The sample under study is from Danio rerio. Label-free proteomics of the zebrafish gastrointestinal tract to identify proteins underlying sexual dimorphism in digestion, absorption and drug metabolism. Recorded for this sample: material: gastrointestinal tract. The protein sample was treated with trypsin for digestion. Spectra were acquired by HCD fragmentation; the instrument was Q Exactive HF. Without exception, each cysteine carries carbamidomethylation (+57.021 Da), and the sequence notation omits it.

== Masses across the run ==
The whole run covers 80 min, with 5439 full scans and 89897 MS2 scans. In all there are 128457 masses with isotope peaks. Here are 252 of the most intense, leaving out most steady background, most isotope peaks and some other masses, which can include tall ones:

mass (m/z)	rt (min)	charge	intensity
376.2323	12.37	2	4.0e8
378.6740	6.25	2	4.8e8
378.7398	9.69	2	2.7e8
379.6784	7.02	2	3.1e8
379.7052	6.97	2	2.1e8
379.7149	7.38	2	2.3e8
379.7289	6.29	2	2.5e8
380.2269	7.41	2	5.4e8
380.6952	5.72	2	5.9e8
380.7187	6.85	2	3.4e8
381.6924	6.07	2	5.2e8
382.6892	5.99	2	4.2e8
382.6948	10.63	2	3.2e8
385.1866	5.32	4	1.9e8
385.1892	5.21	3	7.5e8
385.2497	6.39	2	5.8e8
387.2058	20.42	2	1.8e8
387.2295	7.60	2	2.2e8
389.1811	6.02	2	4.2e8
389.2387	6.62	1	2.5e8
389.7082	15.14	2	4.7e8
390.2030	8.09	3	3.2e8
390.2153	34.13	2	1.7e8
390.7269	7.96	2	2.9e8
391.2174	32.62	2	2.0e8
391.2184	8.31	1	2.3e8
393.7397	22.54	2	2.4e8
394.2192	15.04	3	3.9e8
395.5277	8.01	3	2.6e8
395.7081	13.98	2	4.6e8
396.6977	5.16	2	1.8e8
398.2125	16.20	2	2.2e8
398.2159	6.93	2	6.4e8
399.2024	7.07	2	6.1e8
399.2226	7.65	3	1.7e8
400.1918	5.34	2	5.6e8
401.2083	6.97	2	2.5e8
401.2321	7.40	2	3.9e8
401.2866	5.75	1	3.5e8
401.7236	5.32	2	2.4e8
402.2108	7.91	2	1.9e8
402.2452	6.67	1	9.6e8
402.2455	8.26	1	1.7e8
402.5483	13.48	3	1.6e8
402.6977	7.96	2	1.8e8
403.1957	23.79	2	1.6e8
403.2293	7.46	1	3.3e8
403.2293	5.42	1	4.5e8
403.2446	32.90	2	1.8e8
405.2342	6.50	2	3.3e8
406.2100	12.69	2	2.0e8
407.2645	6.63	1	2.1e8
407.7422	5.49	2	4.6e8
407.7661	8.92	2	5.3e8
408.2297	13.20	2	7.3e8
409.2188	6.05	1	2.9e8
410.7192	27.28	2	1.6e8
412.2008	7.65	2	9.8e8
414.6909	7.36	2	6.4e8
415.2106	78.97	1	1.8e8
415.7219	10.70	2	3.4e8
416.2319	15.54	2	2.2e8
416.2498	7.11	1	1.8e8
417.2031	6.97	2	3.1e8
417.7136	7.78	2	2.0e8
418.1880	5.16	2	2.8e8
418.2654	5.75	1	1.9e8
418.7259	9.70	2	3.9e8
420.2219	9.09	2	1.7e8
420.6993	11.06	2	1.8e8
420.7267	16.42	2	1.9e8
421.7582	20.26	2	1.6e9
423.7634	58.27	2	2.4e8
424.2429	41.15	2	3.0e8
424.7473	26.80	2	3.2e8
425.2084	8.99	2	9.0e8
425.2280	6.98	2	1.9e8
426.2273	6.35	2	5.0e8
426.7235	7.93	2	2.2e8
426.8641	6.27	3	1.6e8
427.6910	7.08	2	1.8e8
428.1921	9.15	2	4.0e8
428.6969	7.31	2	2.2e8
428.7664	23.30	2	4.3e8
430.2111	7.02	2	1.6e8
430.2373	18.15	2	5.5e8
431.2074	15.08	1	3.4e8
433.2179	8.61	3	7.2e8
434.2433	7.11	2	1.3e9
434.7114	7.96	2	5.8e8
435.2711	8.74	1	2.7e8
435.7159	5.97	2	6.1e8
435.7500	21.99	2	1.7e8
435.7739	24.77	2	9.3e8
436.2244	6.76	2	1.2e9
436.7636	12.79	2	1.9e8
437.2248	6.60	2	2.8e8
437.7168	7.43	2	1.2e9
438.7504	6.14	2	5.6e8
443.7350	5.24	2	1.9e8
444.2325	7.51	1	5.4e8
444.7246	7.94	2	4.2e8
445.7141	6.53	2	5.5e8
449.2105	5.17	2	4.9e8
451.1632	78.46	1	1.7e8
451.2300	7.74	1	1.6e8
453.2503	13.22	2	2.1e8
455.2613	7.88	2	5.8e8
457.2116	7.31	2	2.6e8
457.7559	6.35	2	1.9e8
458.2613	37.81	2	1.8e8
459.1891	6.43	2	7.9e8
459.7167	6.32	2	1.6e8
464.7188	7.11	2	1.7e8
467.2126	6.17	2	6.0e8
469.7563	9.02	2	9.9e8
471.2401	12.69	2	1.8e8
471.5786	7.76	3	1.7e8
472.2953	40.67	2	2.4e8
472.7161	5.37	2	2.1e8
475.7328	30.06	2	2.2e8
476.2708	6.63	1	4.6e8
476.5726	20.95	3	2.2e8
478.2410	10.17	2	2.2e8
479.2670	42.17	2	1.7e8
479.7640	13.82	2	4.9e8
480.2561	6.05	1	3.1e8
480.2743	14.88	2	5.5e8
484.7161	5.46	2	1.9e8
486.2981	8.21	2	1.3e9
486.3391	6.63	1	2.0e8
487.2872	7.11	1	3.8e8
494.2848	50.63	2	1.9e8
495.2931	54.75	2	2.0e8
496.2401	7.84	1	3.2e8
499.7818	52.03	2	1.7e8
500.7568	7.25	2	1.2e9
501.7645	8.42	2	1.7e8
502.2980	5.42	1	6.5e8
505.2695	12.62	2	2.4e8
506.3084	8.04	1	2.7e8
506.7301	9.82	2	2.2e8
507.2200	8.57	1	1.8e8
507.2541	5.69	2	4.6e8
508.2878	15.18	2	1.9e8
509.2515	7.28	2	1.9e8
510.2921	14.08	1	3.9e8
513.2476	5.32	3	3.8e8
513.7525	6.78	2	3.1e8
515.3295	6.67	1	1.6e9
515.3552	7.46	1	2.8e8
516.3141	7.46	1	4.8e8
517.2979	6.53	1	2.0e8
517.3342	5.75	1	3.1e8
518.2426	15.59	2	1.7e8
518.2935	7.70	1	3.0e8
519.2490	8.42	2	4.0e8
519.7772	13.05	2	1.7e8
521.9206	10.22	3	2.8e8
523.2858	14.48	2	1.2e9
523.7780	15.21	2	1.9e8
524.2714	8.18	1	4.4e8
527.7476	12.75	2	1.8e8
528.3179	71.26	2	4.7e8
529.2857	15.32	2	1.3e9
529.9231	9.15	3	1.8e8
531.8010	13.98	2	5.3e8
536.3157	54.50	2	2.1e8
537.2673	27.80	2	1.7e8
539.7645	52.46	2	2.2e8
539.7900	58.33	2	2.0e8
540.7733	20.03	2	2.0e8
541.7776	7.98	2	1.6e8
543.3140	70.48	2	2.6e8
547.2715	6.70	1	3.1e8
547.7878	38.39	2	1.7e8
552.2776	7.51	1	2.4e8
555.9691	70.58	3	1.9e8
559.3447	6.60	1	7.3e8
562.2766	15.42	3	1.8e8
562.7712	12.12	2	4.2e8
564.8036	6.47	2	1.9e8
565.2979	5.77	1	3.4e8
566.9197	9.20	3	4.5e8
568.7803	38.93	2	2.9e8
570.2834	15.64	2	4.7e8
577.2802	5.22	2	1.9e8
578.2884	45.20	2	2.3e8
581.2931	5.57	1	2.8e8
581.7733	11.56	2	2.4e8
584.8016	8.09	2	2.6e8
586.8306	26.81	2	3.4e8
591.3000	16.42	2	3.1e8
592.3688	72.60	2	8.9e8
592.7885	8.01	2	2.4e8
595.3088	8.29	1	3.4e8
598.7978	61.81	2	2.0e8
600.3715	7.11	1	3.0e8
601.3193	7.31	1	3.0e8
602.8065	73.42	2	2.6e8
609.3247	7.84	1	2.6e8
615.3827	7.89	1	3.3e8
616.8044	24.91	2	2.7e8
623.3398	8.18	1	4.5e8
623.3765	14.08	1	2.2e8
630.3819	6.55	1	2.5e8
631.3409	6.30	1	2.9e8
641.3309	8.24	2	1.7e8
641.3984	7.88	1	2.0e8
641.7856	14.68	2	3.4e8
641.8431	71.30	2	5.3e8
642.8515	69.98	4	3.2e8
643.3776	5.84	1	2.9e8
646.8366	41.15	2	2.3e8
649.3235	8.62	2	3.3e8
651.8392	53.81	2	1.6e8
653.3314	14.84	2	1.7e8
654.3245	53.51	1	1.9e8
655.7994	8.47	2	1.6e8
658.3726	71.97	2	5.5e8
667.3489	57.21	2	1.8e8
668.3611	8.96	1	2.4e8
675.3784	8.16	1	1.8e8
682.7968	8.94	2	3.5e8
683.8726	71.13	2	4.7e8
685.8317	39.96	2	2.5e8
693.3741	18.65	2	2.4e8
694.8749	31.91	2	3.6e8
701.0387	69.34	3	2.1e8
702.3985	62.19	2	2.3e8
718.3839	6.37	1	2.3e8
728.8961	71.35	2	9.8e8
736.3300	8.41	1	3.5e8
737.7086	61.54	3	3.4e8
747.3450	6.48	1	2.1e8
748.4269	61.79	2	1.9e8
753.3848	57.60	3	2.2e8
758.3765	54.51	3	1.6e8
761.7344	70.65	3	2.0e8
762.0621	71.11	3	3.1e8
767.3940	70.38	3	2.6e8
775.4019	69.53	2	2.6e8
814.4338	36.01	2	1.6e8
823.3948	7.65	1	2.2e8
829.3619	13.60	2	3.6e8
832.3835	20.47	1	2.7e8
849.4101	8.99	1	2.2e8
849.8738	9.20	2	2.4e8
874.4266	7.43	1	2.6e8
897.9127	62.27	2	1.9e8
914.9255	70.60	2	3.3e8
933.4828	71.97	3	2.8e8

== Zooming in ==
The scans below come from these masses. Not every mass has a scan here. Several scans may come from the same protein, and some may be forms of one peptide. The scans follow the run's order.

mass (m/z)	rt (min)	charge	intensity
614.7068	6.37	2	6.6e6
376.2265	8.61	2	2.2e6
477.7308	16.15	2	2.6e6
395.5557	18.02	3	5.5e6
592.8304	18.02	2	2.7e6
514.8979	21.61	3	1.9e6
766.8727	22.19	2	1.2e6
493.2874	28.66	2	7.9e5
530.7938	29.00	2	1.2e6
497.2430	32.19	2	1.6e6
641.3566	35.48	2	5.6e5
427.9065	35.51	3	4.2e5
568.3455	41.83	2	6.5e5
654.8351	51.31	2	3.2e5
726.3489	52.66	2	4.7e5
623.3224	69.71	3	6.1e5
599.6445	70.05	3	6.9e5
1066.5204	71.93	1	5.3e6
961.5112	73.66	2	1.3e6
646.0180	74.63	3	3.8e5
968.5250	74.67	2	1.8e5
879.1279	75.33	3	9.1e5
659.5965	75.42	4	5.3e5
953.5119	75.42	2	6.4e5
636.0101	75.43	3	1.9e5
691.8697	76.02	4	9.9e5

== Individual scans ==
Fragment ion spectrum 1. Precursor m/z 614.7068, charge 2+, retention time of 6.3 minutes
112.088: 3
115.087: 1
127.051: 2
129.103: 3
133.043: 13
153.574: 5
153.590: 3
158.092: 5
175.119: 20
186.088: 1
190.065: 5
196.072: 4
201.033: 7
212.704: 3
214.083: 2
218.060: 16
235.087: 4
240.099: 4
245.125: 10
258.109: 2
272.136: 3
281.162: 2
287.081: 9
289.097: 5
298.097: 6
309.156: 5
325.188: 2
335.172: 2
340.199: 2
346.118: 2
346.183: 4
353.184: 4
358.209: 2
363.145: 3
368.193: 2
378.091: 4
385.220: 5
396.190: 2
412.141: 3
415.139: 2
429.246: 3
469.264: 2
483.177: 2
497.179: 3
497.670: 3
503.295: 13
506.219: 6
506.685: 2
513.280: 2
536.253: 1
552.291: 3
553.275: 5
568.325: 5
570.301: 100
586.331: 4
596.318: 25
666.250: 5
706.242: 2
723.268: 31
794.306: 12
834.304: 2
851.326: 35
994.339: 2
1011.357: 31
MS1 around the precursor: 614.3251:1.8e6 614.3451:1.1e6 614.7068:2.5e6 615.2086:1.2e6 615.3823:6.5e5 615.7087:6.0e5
Top hit: GCCGAGCCGNR (99%)
Source protein: Transmembrane 4 L six family member 5 (tm4sf5, Q6DHT3)
Peaks accounted for: {"y(1)": 175.119, "y(3)": 346.183, "y(4)": 506.219, "y(5)": 666.250, "y(6)": 723.268, "y(7)": 794.306, "y(8)": 851.326, "y(9)": 1011.357, "b(2)": 218.060, "b(3)": 378.091, "y(1)-NH3": 158.092, "y(2)-NH3": 272.136, "y(6)-NH3": 706.242, "y(8)-NH3": 834.304, "y(9)-NH3": 994.339, "y(9)-NH3++": 497.670, "a(2)": 190.065, "int(GAG)": 186.088, "int(CGA)": 289.097, "int(CGAG)": 346.118, "imm R-NH3": 112.088, "imm C(cam)": 133.043}

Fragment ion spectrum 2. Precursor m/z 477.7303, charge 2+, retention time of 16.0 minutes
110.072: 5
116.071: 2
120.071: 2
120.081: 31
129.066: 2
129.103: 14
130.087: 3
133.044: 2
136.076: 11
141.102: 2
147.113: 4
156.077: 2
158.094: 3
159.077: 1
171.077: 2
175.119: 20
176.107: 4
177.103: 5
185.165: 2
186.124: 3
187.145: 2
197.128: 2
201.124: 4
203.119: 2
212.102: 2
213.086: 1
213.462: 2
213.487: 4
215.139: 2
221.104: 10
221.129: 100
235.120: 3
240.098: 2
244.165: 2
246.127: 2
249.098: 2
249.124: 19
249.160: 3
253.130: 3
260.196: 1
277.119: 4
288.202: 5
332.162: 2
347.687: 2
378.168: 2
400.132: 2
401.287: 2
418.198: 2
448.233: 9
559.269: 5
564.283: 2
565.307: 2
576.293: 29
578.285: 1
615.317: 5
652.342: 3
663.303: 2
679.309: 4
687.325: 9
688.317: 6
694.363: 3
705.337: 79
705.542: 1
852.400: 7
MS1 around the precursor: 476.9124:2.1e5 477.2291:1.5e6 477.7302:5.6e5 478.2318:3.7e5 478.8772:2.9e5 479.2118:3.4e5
Top hit: TFEQCIR selected as M+1 (99%)
Source protein: Adenosine kinase (adka, Q6P3J9)
Peaks accounted for: {"y(1)": 175.119, "y(2)": 288.202, "y(3)": 448.233, "y(4)": 576.293, "y(5)": 705.337, "y(6)": 852.400, "b(2)": 249.124, "b(3)": 378.168, "y(1)-NH3": 158.094, "y(4)-NH3": 559.269, "y(5)-H2O": 687.325, "y(5)-NH3": 688.317, "y(6)-NH3++": 418.198, "a(2)": 221.129, "int(FE)": 277.119, "imm F": 120.081, "imm C(cam)": 133.044}

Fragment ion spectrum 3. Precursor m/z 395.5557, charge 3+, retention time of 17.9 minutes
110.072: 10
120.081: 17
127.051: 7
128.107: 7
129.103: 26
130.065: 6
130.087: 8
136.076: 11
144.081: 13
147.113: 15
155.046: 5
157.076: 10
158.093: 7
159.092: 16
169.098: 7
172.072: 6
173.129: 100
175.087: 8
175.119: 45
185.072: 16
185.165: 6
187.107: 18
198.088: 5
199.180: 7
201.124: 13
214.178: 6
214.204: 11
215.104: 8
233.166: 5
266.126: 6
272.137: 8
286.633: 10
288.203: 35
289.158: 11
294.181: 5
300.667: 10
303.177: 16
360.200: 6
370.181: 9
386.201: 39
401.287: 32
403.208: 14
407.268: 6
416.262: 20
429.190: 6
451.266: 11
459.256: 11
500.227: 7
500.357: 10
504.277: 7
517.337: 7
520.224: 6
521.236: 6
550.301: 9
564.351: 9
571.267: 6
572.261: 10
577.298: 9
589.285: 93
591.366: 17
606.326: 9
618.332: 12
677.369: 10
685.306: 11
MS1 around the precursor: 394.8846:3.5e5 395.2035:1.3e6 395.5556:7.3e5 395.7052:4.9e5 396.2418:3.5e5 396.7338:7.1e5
Top hit: AGHYAANVIIR (99%)
Source protein: Adenosine kinase (adka, Q6P3J9)
Peaks accounted for: {"y(1)": 175.119, "y(2)": 288.203, "y(3)": 401.287, "y(4)": 500.357, "b(3)": 266.126, "b(4)": 429.190, "b(5)": 500.227, "b(6)": 571.267, "b(7)": 685.306, "y(1)-NH3": 158.093, "imm H": 110.072, "imm Y": 136.076}

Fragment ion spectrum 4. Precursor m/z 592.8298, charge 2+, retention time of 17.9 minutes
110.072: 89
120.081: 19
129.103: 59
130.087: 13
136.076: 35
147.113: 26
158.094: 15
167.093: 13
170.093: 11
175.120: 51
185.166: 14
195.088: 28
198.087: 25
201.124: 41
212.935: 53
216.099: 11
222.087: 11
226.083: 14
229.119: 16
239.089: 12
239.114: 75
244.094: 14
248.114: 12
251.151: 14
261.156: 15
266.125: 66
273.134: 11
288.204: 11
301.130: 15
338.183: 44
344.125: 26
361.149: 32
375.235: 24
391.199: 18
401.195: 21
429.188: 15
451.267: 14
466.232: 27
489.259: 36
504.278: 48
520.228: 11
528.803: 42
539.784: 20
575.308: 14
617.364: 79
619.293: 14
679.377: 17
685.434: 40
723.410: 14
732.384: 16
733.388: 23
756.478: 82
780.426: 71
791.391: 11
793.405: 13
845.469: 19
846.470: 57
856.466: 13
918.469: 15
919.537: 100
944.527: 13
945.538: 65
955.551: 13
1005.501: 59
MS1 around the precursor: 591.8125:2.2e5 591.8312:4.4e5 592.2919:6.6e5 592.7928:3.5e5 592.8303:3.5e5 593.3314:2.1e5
The same neutral mass as scan 3, at another charge and at about the same time. Recurring here: scan 3's b(3), b(4), y(1) and y(2).
Top hit: AGHYAANVIIR (99%)
Source protein: Adenosine kinase (adka, Q6P3J9)
Peaks accounted for: {"y(1)": 175.120, "y(2)": 288.204, "y(6)": 685.434, "y(7)": 756.478, "y(8)": 919.537, "y(9)++": 528.803, "b(3)": 266.125, "b(4)": 429.188, "y(1)-NH3": 158.094, "b(3)-H2O": 248.114, "a(4)": 401.195, "imm H": 110.072, "imm Y": 136.076}

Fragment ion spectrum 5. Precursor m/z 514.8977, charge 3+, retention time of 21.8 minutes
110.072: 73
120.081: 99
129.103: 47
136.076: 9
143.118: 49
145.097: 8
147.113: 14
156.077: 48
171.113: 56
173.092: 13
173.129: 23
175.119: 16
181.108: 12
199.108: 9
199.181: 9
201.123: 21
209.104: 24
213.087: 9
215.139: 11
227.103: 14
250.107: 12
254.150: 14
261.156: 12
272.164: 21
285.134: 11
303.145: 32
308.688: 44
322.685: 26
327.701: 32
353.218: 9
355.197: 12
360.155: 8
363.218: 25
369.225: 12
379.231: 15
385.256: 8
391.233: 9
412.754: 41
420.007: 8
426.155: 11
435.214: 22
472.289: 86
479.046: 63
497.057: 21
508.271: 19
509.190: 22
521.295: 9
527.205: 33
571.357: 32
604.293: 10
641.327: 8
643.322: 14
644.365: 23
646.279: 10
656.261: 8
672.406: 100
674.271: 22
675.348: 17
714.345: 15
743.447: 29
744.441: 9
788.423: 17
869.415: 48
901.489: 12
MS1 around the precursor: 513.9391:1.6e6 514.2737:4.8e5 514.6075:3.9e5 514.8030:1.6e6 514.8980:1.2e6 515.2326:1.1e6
Top hit: HAGCTFPEKPDFH (99%)
Source protein: Adenosine kinase (adka, Q6P3J9)
Peaks accounted for: {"y(1)": 156.077, "y(2)": 303.145, "y(5)": 643.322, "y(7)": 869.415, "y(7)++": 435.214, "b(2)": 209.104, "b(4)": 426.155, "b(5)": 527.205, "b(6)": 674.271, "y(2)-H2O": 285.134, "b(5)-H2O": 509.190, "b(6)-H2O": 656.261, "a(2)": 181.108, "a(6)": 646.279, "int(PEK)": 355.197, "int(PDF)": 360.155, "int(PEKPDF)": 714.345, "imm H": 110.072, "imm F": 120.081}

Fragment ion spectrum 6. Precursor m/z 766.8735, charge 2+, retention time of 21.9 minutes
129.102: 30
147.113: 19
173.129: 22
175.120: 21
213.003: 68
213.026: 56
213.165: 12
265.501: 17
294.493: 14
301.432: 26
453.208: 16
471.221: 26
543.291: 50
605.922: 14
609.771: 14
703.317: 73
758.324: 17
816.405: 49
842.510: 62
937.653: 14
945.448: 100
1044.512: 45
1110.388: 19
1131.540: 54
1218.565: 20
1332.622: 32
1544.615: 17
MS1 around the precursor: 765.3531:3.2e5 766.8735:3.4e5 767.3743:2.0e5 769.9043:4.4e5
Top hit: VTNSSVEICPAAER (99%)
Source protein: Uncharacterized protein LOC570101 (fbxo6.3, A8KBJ9)
Peaks accounted for: {"y(1)": 175.120, "y(5)": 543.291, "y(6)": 703.317, "y(7)": 816.405, "y(8)": 945.448, "y(9)": 1044.512, "y(10)": 1131.540, "y(11)": 1218.565, "y(12)": 1332.622, "b(5)-H2O": 471.221, "a(2)": 173.129}

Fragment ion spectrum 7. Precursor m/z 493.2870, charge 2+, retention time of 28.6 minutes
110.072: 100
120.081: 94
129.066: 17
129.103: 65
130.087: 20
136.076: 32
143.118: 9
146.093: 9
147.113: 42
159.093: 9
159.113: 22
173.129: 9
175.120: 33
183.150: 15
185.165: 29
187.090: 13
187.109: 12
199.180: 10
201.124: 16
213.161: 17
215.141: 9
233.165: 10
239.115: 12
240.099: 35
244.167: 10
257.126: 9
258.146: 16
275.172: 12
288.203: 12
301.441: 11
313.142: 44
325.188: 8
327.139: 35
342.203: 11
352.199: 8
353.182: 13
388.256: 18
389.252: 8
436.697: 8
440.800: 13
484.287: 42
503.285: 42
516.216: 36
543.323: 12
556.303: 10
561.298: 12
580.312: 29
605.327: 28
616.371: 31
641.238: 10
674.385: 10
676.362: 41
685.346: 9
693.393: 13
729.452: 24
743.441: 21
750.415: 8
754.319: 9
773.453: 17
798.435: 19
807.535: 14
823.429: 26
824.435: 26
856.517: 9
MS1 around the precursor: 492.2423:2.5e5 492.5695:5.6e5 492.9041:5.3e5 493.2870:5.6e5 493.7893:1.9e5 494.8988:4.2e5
Top hit: QQLIDLQK (99%)
Source protein: Uncharacterized protein LOC570101 (fbxo6.3, A8KBJ9)
Peaks accounted for: {"y(1)": 147.113, "y(2)": 275.172, "y(3)": 388.256, "y(4)": 503.285, "y(5)": 616.371, "y(6)": 729.452, "b(2)": 257.126, "y(1)-H2O": 129.103, "y(1)-NH3": 130.087, "y(2)-NH3": 258.146, "b(2)-H2O": 239.115, "b(2)-NH3": 240.099, "b(3)-H2O": 352.199, "b(3)-NH3": 353.182, "b(5)-H2O": 580.312, "b(6)-H2O": 693.393, "precursor-H2O++": 484.287, "int(LID)": 342.203}

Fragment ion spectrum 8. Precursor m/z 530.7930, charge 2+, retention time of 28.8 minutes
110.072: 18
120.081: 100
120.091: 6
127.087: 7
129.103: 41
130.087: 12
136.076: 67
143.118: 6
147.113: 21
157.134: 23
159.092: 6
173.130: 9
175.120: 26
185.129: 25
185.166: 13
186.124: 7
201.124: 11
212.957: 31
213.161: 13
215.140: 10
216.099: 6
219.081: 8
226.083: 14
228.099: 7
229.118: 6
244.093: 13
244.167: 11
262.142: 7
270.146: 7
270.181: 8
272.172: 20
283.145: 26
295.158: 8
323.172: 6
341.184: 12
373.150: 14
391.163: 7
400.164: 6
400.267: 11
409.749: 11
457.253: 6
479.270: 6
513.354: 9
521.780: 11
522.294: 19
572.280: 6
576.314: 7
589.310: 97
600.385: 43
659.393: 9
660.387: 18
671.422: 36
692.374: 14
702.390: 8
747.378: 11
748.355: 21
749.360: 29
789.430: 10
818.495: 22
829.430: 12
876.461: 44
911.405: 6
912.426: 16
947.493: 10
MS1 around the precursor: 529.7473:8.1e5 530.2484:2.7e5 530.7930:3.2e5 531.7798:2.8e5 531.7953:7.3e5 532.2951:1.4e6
Top hit: LASSLPGPYR (99%)
Source protein: Vinculin (vcla, B3DI32)
Peaks accounted for: {"y(1)": 175.120, "y(5)": 589.310, "y(5)++": 295.158, "y(6)": 702.390, "y(7)": 789.430, "y(8)": 876.461, "y(9)": 947.493, "b(2)": 185.129, "y(5)-NH3": 572.280, "b(4)-H2O": 341.184, "a(2)": 157.134, "a(3)": 244.167, "precursor-H2O++": 521.780, "imm Y": 136.076}

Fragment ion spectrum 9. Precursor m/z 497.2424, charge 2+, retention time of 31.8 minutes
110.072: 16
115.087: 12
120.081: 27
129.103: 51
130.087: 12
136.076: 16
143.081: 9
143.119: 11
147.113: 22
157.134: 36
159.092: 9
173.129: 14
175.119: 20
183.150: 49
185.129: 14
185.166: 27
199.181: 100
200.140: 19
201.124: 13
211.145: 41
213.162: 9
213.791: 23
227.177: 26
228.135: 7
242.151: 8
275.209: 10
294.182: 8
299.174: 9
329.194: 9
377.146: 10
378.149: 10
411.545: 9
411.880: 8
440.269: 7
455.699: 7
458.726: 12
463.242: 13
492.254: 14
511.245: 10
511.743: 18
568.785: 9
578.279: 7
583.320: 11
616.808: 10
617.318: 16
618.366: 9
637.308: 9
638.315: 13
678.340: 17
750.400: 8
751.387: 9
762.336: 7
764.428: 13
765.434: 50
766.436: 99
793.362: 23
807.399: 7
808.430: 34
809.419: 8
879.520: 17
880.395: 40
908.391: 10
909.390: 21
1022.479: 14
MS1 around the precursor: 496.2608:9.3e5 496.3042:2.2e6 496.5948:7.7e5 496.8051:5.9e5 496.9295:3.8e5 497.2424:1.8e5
Top hit: ISDWYGPR (90%)
Source protein: Uncharacterized protein LOC570101 (fbxo6.3, A8KBJ9)
Peaks accounted for: {"y(1)": 175.119, "y(3)": 329.194, "y(4)": 492.254, "y(5)": 678.340, "y(6)": 793.362, "y(7)": 880.395, "b(2)": 201.124, "a(2)": 173.129, "imm Y": 136.076, "imm W": 159.092}

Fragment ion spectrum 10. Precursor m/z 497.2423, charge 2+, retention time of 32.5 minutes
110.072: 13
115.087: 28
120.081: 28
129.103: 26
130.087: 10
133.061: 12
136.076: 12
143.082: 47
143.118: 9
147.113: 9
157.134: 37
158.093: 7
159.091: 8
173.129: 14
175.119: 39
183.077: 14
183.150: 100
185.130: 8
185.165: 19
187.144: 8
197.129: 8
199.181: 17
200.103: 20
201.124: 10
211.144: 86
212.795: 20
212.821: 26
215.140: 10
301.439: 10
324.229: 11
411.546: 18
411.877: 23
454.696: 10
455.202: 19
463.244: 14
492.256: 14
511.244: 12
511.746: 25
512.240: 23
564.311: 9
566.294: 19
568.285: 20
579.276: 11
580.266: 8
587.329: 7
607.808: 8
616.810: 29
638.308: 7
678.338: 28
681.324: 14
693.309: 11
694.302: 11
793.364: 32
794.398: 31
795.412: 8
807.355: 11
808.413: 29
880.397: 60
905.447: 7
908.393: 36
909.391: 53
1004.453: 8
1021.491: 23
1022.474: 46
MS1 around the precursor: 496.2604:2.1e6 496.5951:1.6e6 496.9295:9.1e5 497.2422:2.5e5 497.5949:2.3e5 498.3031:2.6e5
The same precursor as scan 9. Recurring here: scan 9's b(2), y(1), y(4), y(5), y(6) and y(7).
Top hit: ISDWYGPR (99%)
Source protein: Uncharacterized protein LOC570101 (fbxo6.3, A8KBJ9)
Peaks accounted for: {"y(1)": 175.119, "y(4)": 492.256, "y(5)": 678.338, "y(6)": 793.364, "y(7)": 880.397, "b(2)": 201.124, "y(1)-NH3": 158.093, "a(2)": 173.129, "imm Y": 136.076, "imm W": 159.091}

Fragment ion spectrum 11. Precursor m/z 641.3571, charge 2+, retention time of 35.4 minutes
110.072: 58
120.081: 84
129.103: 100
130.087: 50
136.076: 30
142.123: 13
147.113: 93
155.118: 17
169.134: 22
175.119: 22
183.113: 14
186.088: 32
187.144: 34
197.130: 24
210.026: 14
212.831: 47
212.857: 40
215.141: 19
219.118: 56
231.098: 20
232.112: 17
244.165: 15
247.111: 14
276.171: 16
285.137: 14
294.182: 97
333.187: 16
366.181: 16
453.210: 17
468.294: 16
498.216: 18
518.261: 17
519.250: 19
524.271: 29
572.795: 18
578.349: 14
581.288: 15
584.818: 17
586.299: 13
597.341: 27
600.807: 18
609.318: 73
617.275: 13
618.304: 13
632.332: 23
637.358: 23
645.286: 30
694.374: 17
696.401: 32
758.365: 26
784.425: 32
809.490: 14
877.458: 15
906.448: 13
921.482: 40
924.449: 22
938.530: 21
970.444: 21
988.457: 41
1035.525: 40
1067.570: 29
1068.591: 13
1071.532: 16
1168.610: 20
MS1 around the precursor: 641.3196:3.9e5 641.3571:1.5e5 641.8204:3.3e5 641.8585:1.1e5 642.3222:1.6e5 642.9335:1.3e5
Top hit: LTEELVEHIAK (99%)
Source protein: Interferon-induced GTP-binding protein MxC (mxc, Q6DKF0)
Peaks accounted for: {"y(1)": 147.113, "y(4)": 468.294, "y(5)": 597.341, "y(6)": 696.401, "y(7)": 809.490, "y(8)": 938.530, "y(9)": 1067.570, "y(10)": 1168.610, "y(10)++": 584.818, "b(2)": 215.141, "b(5)": 586.299, "y(1)-H2O": 129.103, "y(1)-NH3": 130.087, "b(2)-H2O": 197.130, "a(2)": 187.144, "int(VEH)": 366.181, "imm H": 110.072}

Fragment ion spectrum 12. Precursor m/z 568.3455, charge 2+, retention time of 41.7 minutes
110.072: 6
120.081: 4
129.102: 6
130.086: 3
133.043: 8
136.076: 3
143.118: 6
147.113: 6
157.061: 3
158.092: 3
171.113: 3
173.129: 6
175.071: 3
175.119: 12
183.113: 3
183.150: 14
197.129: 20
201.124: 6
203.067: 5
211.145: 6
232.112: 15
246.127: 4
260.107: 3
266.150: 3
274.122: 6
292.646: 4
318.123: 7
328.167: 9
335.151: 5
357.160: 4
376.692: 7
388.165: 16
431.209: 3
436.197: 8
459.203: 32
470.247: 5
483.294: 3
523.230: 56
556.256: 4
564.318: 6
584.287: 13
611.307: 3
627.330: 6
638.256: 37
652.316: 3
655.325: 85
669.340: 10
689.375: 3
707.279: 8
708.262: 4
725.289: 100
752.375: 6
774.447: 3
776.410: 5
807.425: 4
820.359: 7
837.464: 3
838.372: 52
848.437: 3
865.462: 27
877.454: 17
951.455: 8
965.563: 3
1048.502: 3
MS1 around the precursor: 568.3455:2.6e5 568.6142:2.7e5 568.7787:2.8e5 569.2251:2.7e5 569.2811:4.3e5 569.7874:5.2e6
Top hit: AVAAHLLEAIK (60%)
Source protein: Vinculin (vcla, B3DI32), if the peptide is right
Peaks accounted for: {"y(1)": 147.113, "y(9)": 965.563, "y(9)++": 483.294, "b(2)": 171.113, "y(1)-H2O": 129.102, "y(1)-NH3": 130.086, "a(2)": 143.118, "imm H": 110.072}

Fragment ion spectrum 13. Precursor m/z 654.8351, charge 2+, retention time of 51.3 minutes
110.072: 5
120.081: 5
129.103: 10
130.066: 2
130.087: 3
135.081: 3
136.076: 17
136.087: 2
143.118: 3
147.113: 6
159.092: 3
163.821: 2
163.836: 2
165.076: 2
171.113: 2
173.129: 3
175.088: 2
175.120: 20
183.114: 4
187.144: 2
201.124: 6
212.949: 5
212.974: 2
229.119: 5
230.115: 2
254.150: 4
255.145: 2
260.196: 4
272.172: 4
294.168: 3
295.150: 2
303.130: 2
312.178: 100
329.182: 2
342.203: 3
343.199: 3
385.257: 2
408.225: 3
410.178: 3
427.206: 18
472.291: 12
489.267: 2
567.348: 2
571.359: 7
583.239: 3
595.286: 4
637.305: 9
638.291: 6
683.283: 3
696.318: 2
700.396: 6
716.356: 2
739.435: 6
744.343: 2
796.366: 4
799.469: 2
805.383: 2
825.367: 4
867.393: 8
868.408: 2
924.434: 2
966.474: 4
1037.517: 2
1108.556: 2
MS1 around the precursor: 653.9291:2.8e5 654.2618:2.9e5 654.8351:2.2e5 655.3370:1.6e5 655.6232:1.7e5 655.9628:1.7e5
Top hit: LSAAVALCDGGFK (99%)
Source protein: Valine--tRNA ligase (vars1, F1Q740)
Peaks accounted for: {"y(1)": 147.113, "y(4)": 408.225, "y(6)": 683.283, "y(7)": 796.366, "y(9)": 966.474, "y(10)": 1037.517, "y(11)": 1108.556, "b(2)": 201.124, "b(4)": 343.199, "y(1)-H2O": 129.103, "y(1)-NH3": 130.087, "b(2)-H2O": 183.114, "b(3)-H2O": 254.150, "a(2)": 173.129, "imm F": 120.081}

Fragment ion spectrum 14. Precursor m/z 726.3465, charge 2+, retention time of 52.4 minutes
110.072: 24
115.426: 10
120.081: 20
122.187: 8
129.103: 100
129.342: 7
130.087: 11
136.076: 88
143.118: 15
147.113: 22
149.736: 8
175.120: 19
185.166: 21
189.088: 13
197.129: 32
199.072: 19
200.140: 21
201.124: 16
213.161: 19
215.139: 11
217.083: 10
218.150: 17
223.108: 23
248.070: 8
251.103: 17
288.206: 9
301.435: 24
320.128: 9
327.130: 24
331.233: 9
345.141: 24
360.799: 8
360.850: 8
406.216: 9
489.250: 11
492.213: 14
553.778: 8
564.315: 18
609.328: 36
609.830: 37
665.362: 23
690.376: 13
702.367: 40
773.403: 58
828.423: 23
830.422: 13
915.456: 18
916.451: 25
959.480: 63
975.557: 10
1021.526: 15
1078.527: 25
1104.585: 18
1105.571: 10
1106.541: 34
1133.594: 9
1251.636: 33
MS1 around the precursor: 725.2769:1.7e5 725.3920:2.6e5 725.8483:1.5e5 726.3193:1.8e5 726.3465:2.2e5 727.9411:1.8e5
Top hit: DTQFWAGHYGIR selected as M+1 (99%)
Source protein: Uncharacterized protein LOC570101 (fbxo6.3, A8KBJ9)
Peaks accounted for: {"y(1)": 175.120, "y(2)": 288.206, "y(6)": 702.367, "y(7)": 773.403, "y(8)": 959.480, "y(9)": 1106.541, "y(9)++": 553.778, "b(2)": 217.083, "b(3)": 345.141, "b(4)": 492.213, "b(2)-H2O": 199.072, "b(3)-H2O": 327.130, "a(2)": 189.088, "imm H": 110.072, "imm F": 120.081, "imm Y": 136.076}

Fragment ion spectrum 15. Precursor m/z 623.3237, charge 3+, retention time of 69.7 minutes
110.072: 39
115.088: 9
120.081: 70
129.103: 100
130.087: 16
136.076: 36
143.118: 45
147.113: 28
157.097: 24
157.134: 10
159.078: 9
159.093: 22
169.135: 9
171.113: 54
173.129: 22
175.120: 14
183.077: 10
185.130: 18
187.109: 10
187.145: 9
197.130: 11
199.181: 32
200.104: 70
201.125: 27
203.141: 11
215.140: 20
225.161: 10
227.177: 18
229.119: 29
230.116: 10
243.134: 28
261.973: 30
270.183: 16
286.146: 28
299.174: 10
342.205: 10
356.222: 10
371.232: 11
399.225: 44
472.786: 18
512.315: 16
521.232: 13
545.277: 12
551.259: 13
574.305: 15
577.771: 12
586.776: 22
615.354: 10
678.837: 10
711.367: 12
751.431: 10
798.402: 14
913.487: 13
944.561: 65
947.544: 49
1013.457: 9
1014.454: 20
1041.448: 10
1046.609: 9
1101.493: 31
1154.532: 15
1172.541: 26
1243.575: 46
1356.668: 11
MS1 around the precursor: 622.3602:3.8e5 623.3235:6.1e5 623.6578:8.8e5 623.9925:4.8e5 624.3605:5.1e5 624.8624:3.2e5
Top hit: IGVELIAASTDSHFSHLA (99%)
Source protein: Peroxiredoxin-1 (prdx2, Q6DGJ6)
Peaks accounted for: {"y(2)": 203.141, "y(5)": 574.305, "y(6)": 711.367, "y(7)": 798.402, "y(9)": 1014.454, "y(10)": 1101.493, "y(10)++": 551.259, "y(11)": 1172.541, "y(11)++": 586.776, "y(12)": 1243.575, "y(13)": 1356.668, "y(13)++": 678.837, "b(2)": 171.113, "b(3)": 270.183, "b(4)": 399.225, "b(5)": 512.315, "y(2)-H2O": 185.130, "y(11)-H2O": 1154.532, "y(11)-H2O++": 577.771, "a(2)": 143.118, "a(4)": 371.232, "int(AAS)": 230.116, "int(VEL)": 342.205, "int(ELI)": 356.222, "imm H": 110.072, "imm F": 120.081}

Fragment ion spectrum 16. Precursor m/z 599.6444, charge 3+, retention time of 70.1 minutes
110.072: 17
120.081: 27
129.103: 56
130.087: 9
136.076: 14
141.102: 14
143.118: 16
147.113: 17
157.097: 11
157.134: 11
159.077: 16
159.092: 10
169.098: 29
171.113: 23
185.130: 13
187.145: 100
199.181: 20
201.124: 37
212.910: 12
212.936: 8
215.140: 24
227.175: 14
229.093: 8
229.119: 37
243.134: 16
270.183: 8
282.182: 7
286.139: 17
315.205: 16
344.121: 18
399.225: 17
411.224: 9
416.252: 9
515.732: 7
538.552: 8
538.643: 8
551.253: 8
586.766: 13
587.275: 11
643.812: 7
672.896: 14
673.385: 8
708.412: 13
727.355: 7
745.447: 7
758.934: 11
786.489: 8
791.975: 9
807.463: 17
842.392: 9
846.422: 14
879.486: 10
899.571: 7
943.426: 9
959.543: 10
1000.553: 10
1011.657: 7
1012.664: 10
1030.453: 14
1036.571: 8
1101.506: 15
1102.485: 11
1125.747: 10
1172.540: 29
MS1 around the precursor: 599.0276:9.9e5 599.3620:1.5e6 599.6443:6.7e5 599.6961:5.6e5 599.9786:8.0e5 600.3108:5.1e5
Compared with scan 15, this peptide measures about 71.04 Da lighter. The peaks in common include that scan's b(2), b(3) and b(4). Shifted by that mass, divided by the ion's charge: that scan's y(7) to 727.355 (y(6) here), y(9) to 943.426 (y(8) here), y(10) to 1030.453 (y(9) here), y(10)++ to 515.732 (y(9)++ here), y(11) to 1101.506 (y(10) here).
Top hit: IGVELIAASTDSHFSHL (99%)
Source protein: Peroxiredoxin-1 (prdx2, Q6DGJ6)
Peaks accounted for: {"y(6)": 727.355, "y(7)": 842.392, "y(8)": 943.426, "y(9)": 1030.453, "y(9)++": 515.732, "y(10)": 1101.506, "y(10)++": 551.253, "y(11)": 1172.540, "y(11)++": 586.766, "b(2)": 171.113, "b(3)": 270.183, "b(4)": 399.225, "a(2)": 143.118, "int(GVE)": 286.139, "imm H": 110.072, "imm F": 120.081}

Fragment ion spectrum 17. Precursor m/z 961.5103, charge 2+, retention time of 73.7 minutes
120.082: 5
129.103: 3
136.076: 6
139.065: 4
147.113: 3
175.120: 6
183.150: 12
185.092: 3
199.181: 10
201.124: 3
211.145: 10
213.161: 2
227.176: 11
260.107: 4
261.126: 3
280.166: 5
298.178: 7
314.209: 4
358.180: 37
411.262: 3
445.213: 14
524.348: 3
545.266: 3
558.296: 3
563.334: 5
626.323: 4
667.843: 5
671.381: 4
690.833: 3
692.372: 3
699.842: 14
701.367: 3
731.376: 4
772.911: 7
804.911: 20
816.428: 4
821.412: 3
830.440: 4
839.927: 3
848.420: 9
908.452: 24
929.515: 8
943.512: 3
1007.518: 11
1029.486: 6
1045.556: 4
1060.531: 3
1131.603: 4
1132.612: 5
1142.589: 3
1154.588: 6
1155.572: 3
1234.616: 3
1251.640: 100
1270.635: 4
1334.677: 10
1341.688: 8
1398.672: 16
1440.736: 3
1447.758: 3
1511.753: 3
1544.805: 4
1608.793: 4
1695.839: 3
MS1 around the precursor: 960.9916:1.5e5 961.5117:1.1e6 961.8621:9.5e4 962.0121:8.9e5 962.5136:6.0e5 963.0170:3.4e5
Top hit: LLSPIM(ox)PFVSEELFQR (99%)
Source protein: Valine--tRNA ligase (vars1, F1Q740)
Peaks accounted for: {"y(1)": 175.120, "y(4)": 563.334, "y(5)": 692.372, "y(6)": 821.412, "y(7)": 908.452, "y(8)": 1007.518, "y(9)": 1154.588, "y(10)": 1251.640, "y(10)++": 626.323, "y(11)": 1398.672, "y(11)++": 699.842, "y(12)": 1511.753, "y(13)": 1608.793, "y(13)++": 804.911, "y(14)": 1695.839, "y(14)++": 848.420, "b(2)": 227.176, "b(3)": 314.209, "b(4)": 411.262, "b(5)": 524.348, "b(6)": 671.381, "y(10)-NH3": 1234.616, "y(11)-CH4SO": 1334.677, "y(11)-CH4SO++": 667.843, "y(11)-H2O++": 690.833, "y(12)-CH4SO": 1447.758, "y(13)-CH4SO": 1544.805, "y(13)-CH4SO++": 772.911, "y(14)-CH4SO++": 816.428, "b(12)-H2O": 1341.688, "a(2)": 199.181, "precursor-CH4SO++": 929.515, "int(PI-CO)": 183.150, "int(SP)": 185.092, "int(LS)": 201.124, "int(PI)": 211.145, "int(IM(ox))": 261.126, "int(LSP-H2O)": 280.166, "int(LSP)": 298.178, "int(PIM(ox))": 358.180, "int(SPIM(ox))": 445.213, "int(PIM(ox)PFV)": 701.367, "imm F": 120.082}

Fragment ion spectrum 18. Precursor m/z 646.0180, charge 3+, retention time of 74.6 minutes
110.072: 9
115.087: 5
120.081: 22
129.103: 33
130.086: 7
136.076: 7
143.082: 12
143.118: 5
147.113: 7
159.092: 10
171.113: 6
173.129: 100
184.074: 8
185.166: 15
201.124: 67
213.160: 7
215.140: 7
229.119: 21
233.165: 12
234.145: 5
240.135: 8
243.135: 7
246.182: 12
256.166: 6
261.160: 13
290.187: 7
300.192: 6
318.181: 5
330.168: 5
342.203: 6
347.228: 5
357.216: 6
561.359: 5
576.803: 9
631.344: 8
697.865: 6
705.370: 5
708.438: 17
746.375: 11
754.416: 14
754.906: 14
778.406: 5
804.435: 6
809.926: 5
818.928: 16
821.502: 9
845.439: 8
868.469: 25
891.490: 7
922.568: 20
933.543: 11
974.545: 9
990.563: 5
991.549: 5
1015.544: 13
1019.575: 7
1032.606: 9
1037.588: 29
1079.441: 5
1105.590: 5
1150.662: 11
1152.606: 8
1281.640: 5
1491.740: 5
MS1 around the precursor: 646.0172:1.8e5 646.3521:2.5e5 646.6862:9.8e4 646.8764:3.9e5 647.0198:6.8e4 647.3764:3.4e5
Top hit: SLVEIIEHGLVDEQQKV (99%)
Source protein: Splicing factor 3B subunit 1 (sf3b1, F1QQZ1)
Peaks accounted for: {"y(2)": 246.182, "y(5)": 631.344, "y(6)": 746.375, "y(7)": 845.439, "y(9)": 1015.544, "y(10)": 1152.606, "y(10)++": 576.803, "y(11)": 1281.640, "y(12)++": 697.865, "y(13)++": 754.416, "y(14)++": 818.928, "y(15)++": 868.469, "b(2)": 201.124, "b(3)": 300.192, "y(3)-NH3": 357.216, "y(4)-NH3++": 243.135, "y(14)-H2O++": 809.926, "a(2)": 173.129, "int(GL-CO)": 143.118, "int(GL)": 171.113, "int(LV-CO)": 185.166, "int(LV)": 213.160, "int(VE)": 229.119, "int(LVE)": 342.203, "imm H": 110.072}

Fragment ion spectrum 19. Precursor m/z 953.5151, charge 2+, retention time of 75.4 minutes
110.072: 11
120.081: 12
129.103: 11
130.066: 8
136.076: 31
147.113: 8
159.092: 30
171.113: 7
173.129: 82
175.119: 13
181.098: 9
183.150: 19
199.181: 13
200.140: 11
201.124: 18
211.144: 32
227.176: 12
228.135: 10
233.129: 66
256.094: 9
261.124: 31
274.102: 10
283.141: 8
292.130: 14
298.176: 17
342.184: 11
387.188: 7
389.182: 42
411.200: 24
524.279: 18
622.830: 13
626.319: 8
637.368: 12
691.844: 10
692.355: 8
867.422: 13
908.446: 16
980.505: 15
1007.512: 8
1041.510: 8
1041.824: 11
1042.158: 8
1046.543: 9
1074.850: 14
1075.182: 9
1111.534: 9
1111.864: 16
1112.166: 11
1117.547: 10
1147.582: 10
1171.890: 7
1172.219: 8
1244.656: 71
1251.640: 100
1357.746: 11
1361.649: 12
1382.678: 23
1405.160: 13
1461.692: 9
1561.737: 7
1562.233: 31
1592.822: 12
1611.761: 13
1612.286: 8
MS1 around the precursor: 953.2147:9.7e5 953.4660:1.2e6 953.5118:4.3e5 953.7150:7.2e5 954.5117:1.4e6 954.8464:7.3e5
Relative to scan 17, the neutral mass is about 15.99 Da lighter. Shared peaks include scan 17's b(2), y(1), y(7), y(8), y(10) and y(10)++. Shifted by that mass, divided by the ion's charge: that scan's y(11) to 1382.678, y(11)++ to 691.844, y(13) to 1592.822.
Top hit: LLSPIMPFVSEELFQR (90%)
Source protein: Valine--tRNA ligase (vars1, F1Q740)
Peaks accounted for: {"y(1)": 175.119, "y(7)": 908.446, "y(8)": 1007.512, "y(10)": 1251.640, "y(10)++": 626.319, "y(11)": 1382.678, "y(11)++": 691.844, "y(13)": 1592.822, "b(2)": 227.176, "b(6)-H2O": 637.368, "a(2)": 199.181, "int(LSP)": 298.176, "int(PIM)": 342.184, "imm F": 120.081}

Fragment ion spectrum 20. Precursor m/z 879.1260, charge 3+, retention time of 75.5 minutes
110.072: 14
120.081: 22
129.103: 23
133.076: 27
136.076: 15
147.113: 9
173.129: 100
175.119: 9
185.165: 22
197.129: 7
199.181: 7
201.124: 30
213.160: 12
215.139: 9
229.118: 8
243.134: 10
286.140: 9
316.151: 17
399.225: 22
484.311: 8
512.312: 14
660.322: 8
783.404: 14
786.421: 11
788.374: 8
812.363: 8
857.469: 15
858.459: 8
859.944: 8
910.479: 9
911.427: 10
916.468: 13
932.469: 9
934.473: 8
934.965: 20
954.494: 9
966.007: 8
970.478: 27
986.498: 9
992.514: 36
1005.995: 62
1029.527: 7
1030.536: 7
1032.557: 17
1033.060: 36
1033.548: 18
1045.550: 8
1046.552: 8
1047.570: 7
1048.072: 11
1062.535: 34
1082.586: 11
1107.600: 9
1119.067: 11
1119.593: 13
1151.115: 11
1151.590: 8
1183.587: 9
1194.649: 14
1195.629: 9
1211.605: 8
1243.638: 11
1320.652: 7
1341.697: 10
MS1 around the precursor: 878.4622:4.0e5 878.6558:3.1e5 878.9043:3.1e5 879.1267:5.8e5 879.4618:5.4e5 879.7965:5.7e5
Compared with scan 15, the neutral mass is about 767.41 Da heavier. Shared peaks include that scan's b(4) and b(5). Moved by the same mass, divided by the ion's charge: scan 15's y(5) to 1341.697 (y(11) here), y(10)++ to 934.965 (y(16)++ here), y(11)++ to 970.478 (y(17)++ here), y(13)++ to 1062.535 (y(19)++ here).
Top hit: IGVELIAASTDSHFSHLAWINTPR (99%)
Source protein: Peroxiredoxin-1 (prdx2, Q6DGJ6)
Peaks accounted for: {"y(1)": 175.119, "y(6)": 786.421, "y(7)": 857.469, "y(9)": 1107.600, "y(10)": 1194.649, "y(11)": 1341.697, "y(13)++": 783.404, "y(16)++": 934.965, "y(17)++": 970.478, "y(18)++": 1005.995, "y(19)++": 1062.535, "y(20)++": 1119.067, "y(21)++": 1183.587, "b(4)": 399.225, "b(5)": 512.312, "b(18)-H2O++": 916.468, "a(5)": 484.311, "int(GVE)": 286.140, "imm H": 110.072, "imm F": 120.081}

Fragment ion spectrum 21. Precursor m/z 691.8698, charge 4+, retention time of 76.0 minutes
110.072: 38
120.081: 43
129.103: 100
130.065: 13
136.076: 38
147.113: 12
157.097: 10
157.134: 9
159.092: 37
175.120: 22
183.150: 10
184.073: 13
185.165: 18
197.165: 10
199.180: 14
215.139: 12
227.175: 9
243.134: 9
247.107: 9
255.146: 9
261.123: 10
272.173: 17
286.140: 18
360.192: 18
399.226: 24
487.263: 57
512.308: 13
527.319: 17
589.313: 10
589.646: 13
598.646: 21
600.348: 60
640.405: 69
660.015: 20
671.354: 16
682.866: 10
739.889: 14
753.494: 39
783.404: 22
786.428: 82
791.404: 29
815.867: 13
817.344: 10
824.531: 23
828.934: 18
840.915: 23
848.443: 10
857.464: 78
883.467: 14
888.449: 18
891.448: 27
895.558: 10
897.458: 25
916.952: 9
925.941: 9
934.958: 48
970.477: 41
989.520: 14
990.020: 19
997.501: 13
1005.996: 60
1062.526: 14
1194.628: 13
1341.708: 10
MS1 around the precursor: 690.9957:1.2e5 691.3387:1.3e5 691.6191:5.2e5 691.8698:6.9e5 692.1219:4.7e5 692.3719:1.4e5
Top hit: KIGVELIAASTDSHFSHLAWINTPR selected as M+1 (99%)
Source protein: Peroxiredoxin-1 (prdx2, Q6DGJ6)
Peaks accounted for: {"y(1)": 175.120, "y(2)": 272.173, "y(4)": 487.263, "y(5)": 600.348, "y(6)": 786.428, "y(7)": 857.464, "y(10)": 1194.628, "y(11)": 1341.708, "y(11)++": 671.354, "y(12)++": 739.889, "y(13)++": 783.404, "y(14)++": 840.915, "y(15)++": 891.448, "y(16)++": 934.958, "y(17)++": 970.477, "y(18)++": 1005.996, "y(19)++": 1062.526, "b(5)": 527.319, "b(6)": 640.405, "b(7)": 753.494, "b(8)": 824.531, "b(9)": 895.558, "b(16)++": 828.934, "b(17)++": 897.458, "b(17)+++": 598.646, "b(19)++": 989.520, "b(19)+++": 660.015, "y(2)-NH3": 255.146, "y(10)-NH3++": 589.313, "y(16)-H2O++": 925.941, "b(17)-H2O++": 888.449, "int(GV-CO)": 129.103, "int(GV)": 157.097, "int(LI-CO)": 199.180, "int(EL-CO)": 215.139, "int(LI)": 227.175, "int(EL)": 243.134, "int(GVE)": 286.140, "int(IGVE)": 399.226, "imm H": 110.072, "imm F": 120.081, "imm W": 159.092, "b(19)++ 13C": 990.020}

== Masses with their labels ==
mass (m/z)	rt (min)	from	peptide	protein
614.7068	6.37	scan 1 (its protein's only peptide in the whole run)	GCCGAGCCGNR	tm4sf5 (rests on one peptide)
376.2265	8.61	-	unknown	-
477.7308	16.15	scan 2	TFEQCIR selected as M+1	adka
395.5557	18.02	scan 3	AGHYAANVIIR	adka
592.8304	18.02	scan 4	AGHYAANVIIR	adka
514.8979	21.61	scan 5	HAGCTFPEKPDFH	adka
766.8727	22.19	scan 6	VTNSSVEICPAAER	fbxo6.3
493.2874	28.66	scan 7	QQLIDLQK	fbxo6.3
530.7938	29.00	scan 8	LASSLPGPYR	vcla
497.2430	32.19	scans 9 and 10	ISDWYGPR	fbxo6.3
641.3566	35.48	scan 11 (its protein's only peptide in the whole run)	LTEELVEHIAK	mxc (rests on one peptide)
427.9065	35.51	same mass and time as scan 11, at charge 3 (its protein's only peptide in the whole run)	LTEELVEHIAK	mxc (rests on one peptide)
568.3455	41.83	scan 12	AVAAHLLEAIK (uncertain)	vcla, if the peptide is right
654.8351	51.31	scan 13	LSAAVALCDGGFK	vars1
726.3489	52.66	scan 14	DTQFWAGHYGIR selected as M+1	fbxo6.3
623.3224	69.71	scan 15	IGVELIAASTDSHFSHLA	prdx2
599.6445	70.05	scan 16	IGVELIAASTDSHFSHL	prdx2
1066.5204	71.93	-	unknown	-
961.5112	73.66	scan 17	LLSPIM(ox)PFVSEELFQR	vars1
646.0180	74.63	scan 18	SLVEIIEHGLVDEQQKV	sf3b1
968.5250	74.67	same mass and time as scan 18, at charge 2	SLVEIIEHGLVDEQQKV	sf3b1
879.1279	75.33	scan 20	IGVELIAASTDSHFSHLAWINTPR	prdx2
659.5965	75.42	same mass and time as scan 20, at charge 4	IGVELIAASTDSHFSHLAWINTPR	prdx2
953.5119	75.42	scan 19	LLSPIMPFVSEELFQR	vars1
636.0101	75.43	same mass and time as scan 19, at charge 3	LLSPIMPFVSEELFQR	vars1
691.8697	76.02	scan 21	KIGVELIAASTDSHFSHLAWINTPR selected as M+1	prdx2

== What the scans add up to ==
- Scans 2, 3, 4 and 5: 3 peptides of Adenosine kinase (adka, Q6P3J9). These scans cover residues 329-359 of its 359 residues.
- Scans 6, 7, 9, 10 and 14: 4 peptides of Uncharacterized protein LOC570101 (fbxo6.3, A8KBJ9). These scans cover residues 157-164, 181-188 and 252-277 of its 282 residues.
- Scans 13, 17 and 19: 2 peptides of Valine--tRNA ligase (vars1, F1Q740). These scans cover residues 994-1006 and 1065-1080 of its 1271 residues.
- Scans 15, 16, 20 and 21: 4 peptides of Peroxiredoxin-1 (prdx2, Q6DGJ6). These scans cover residues 67-91 of its 197 residues.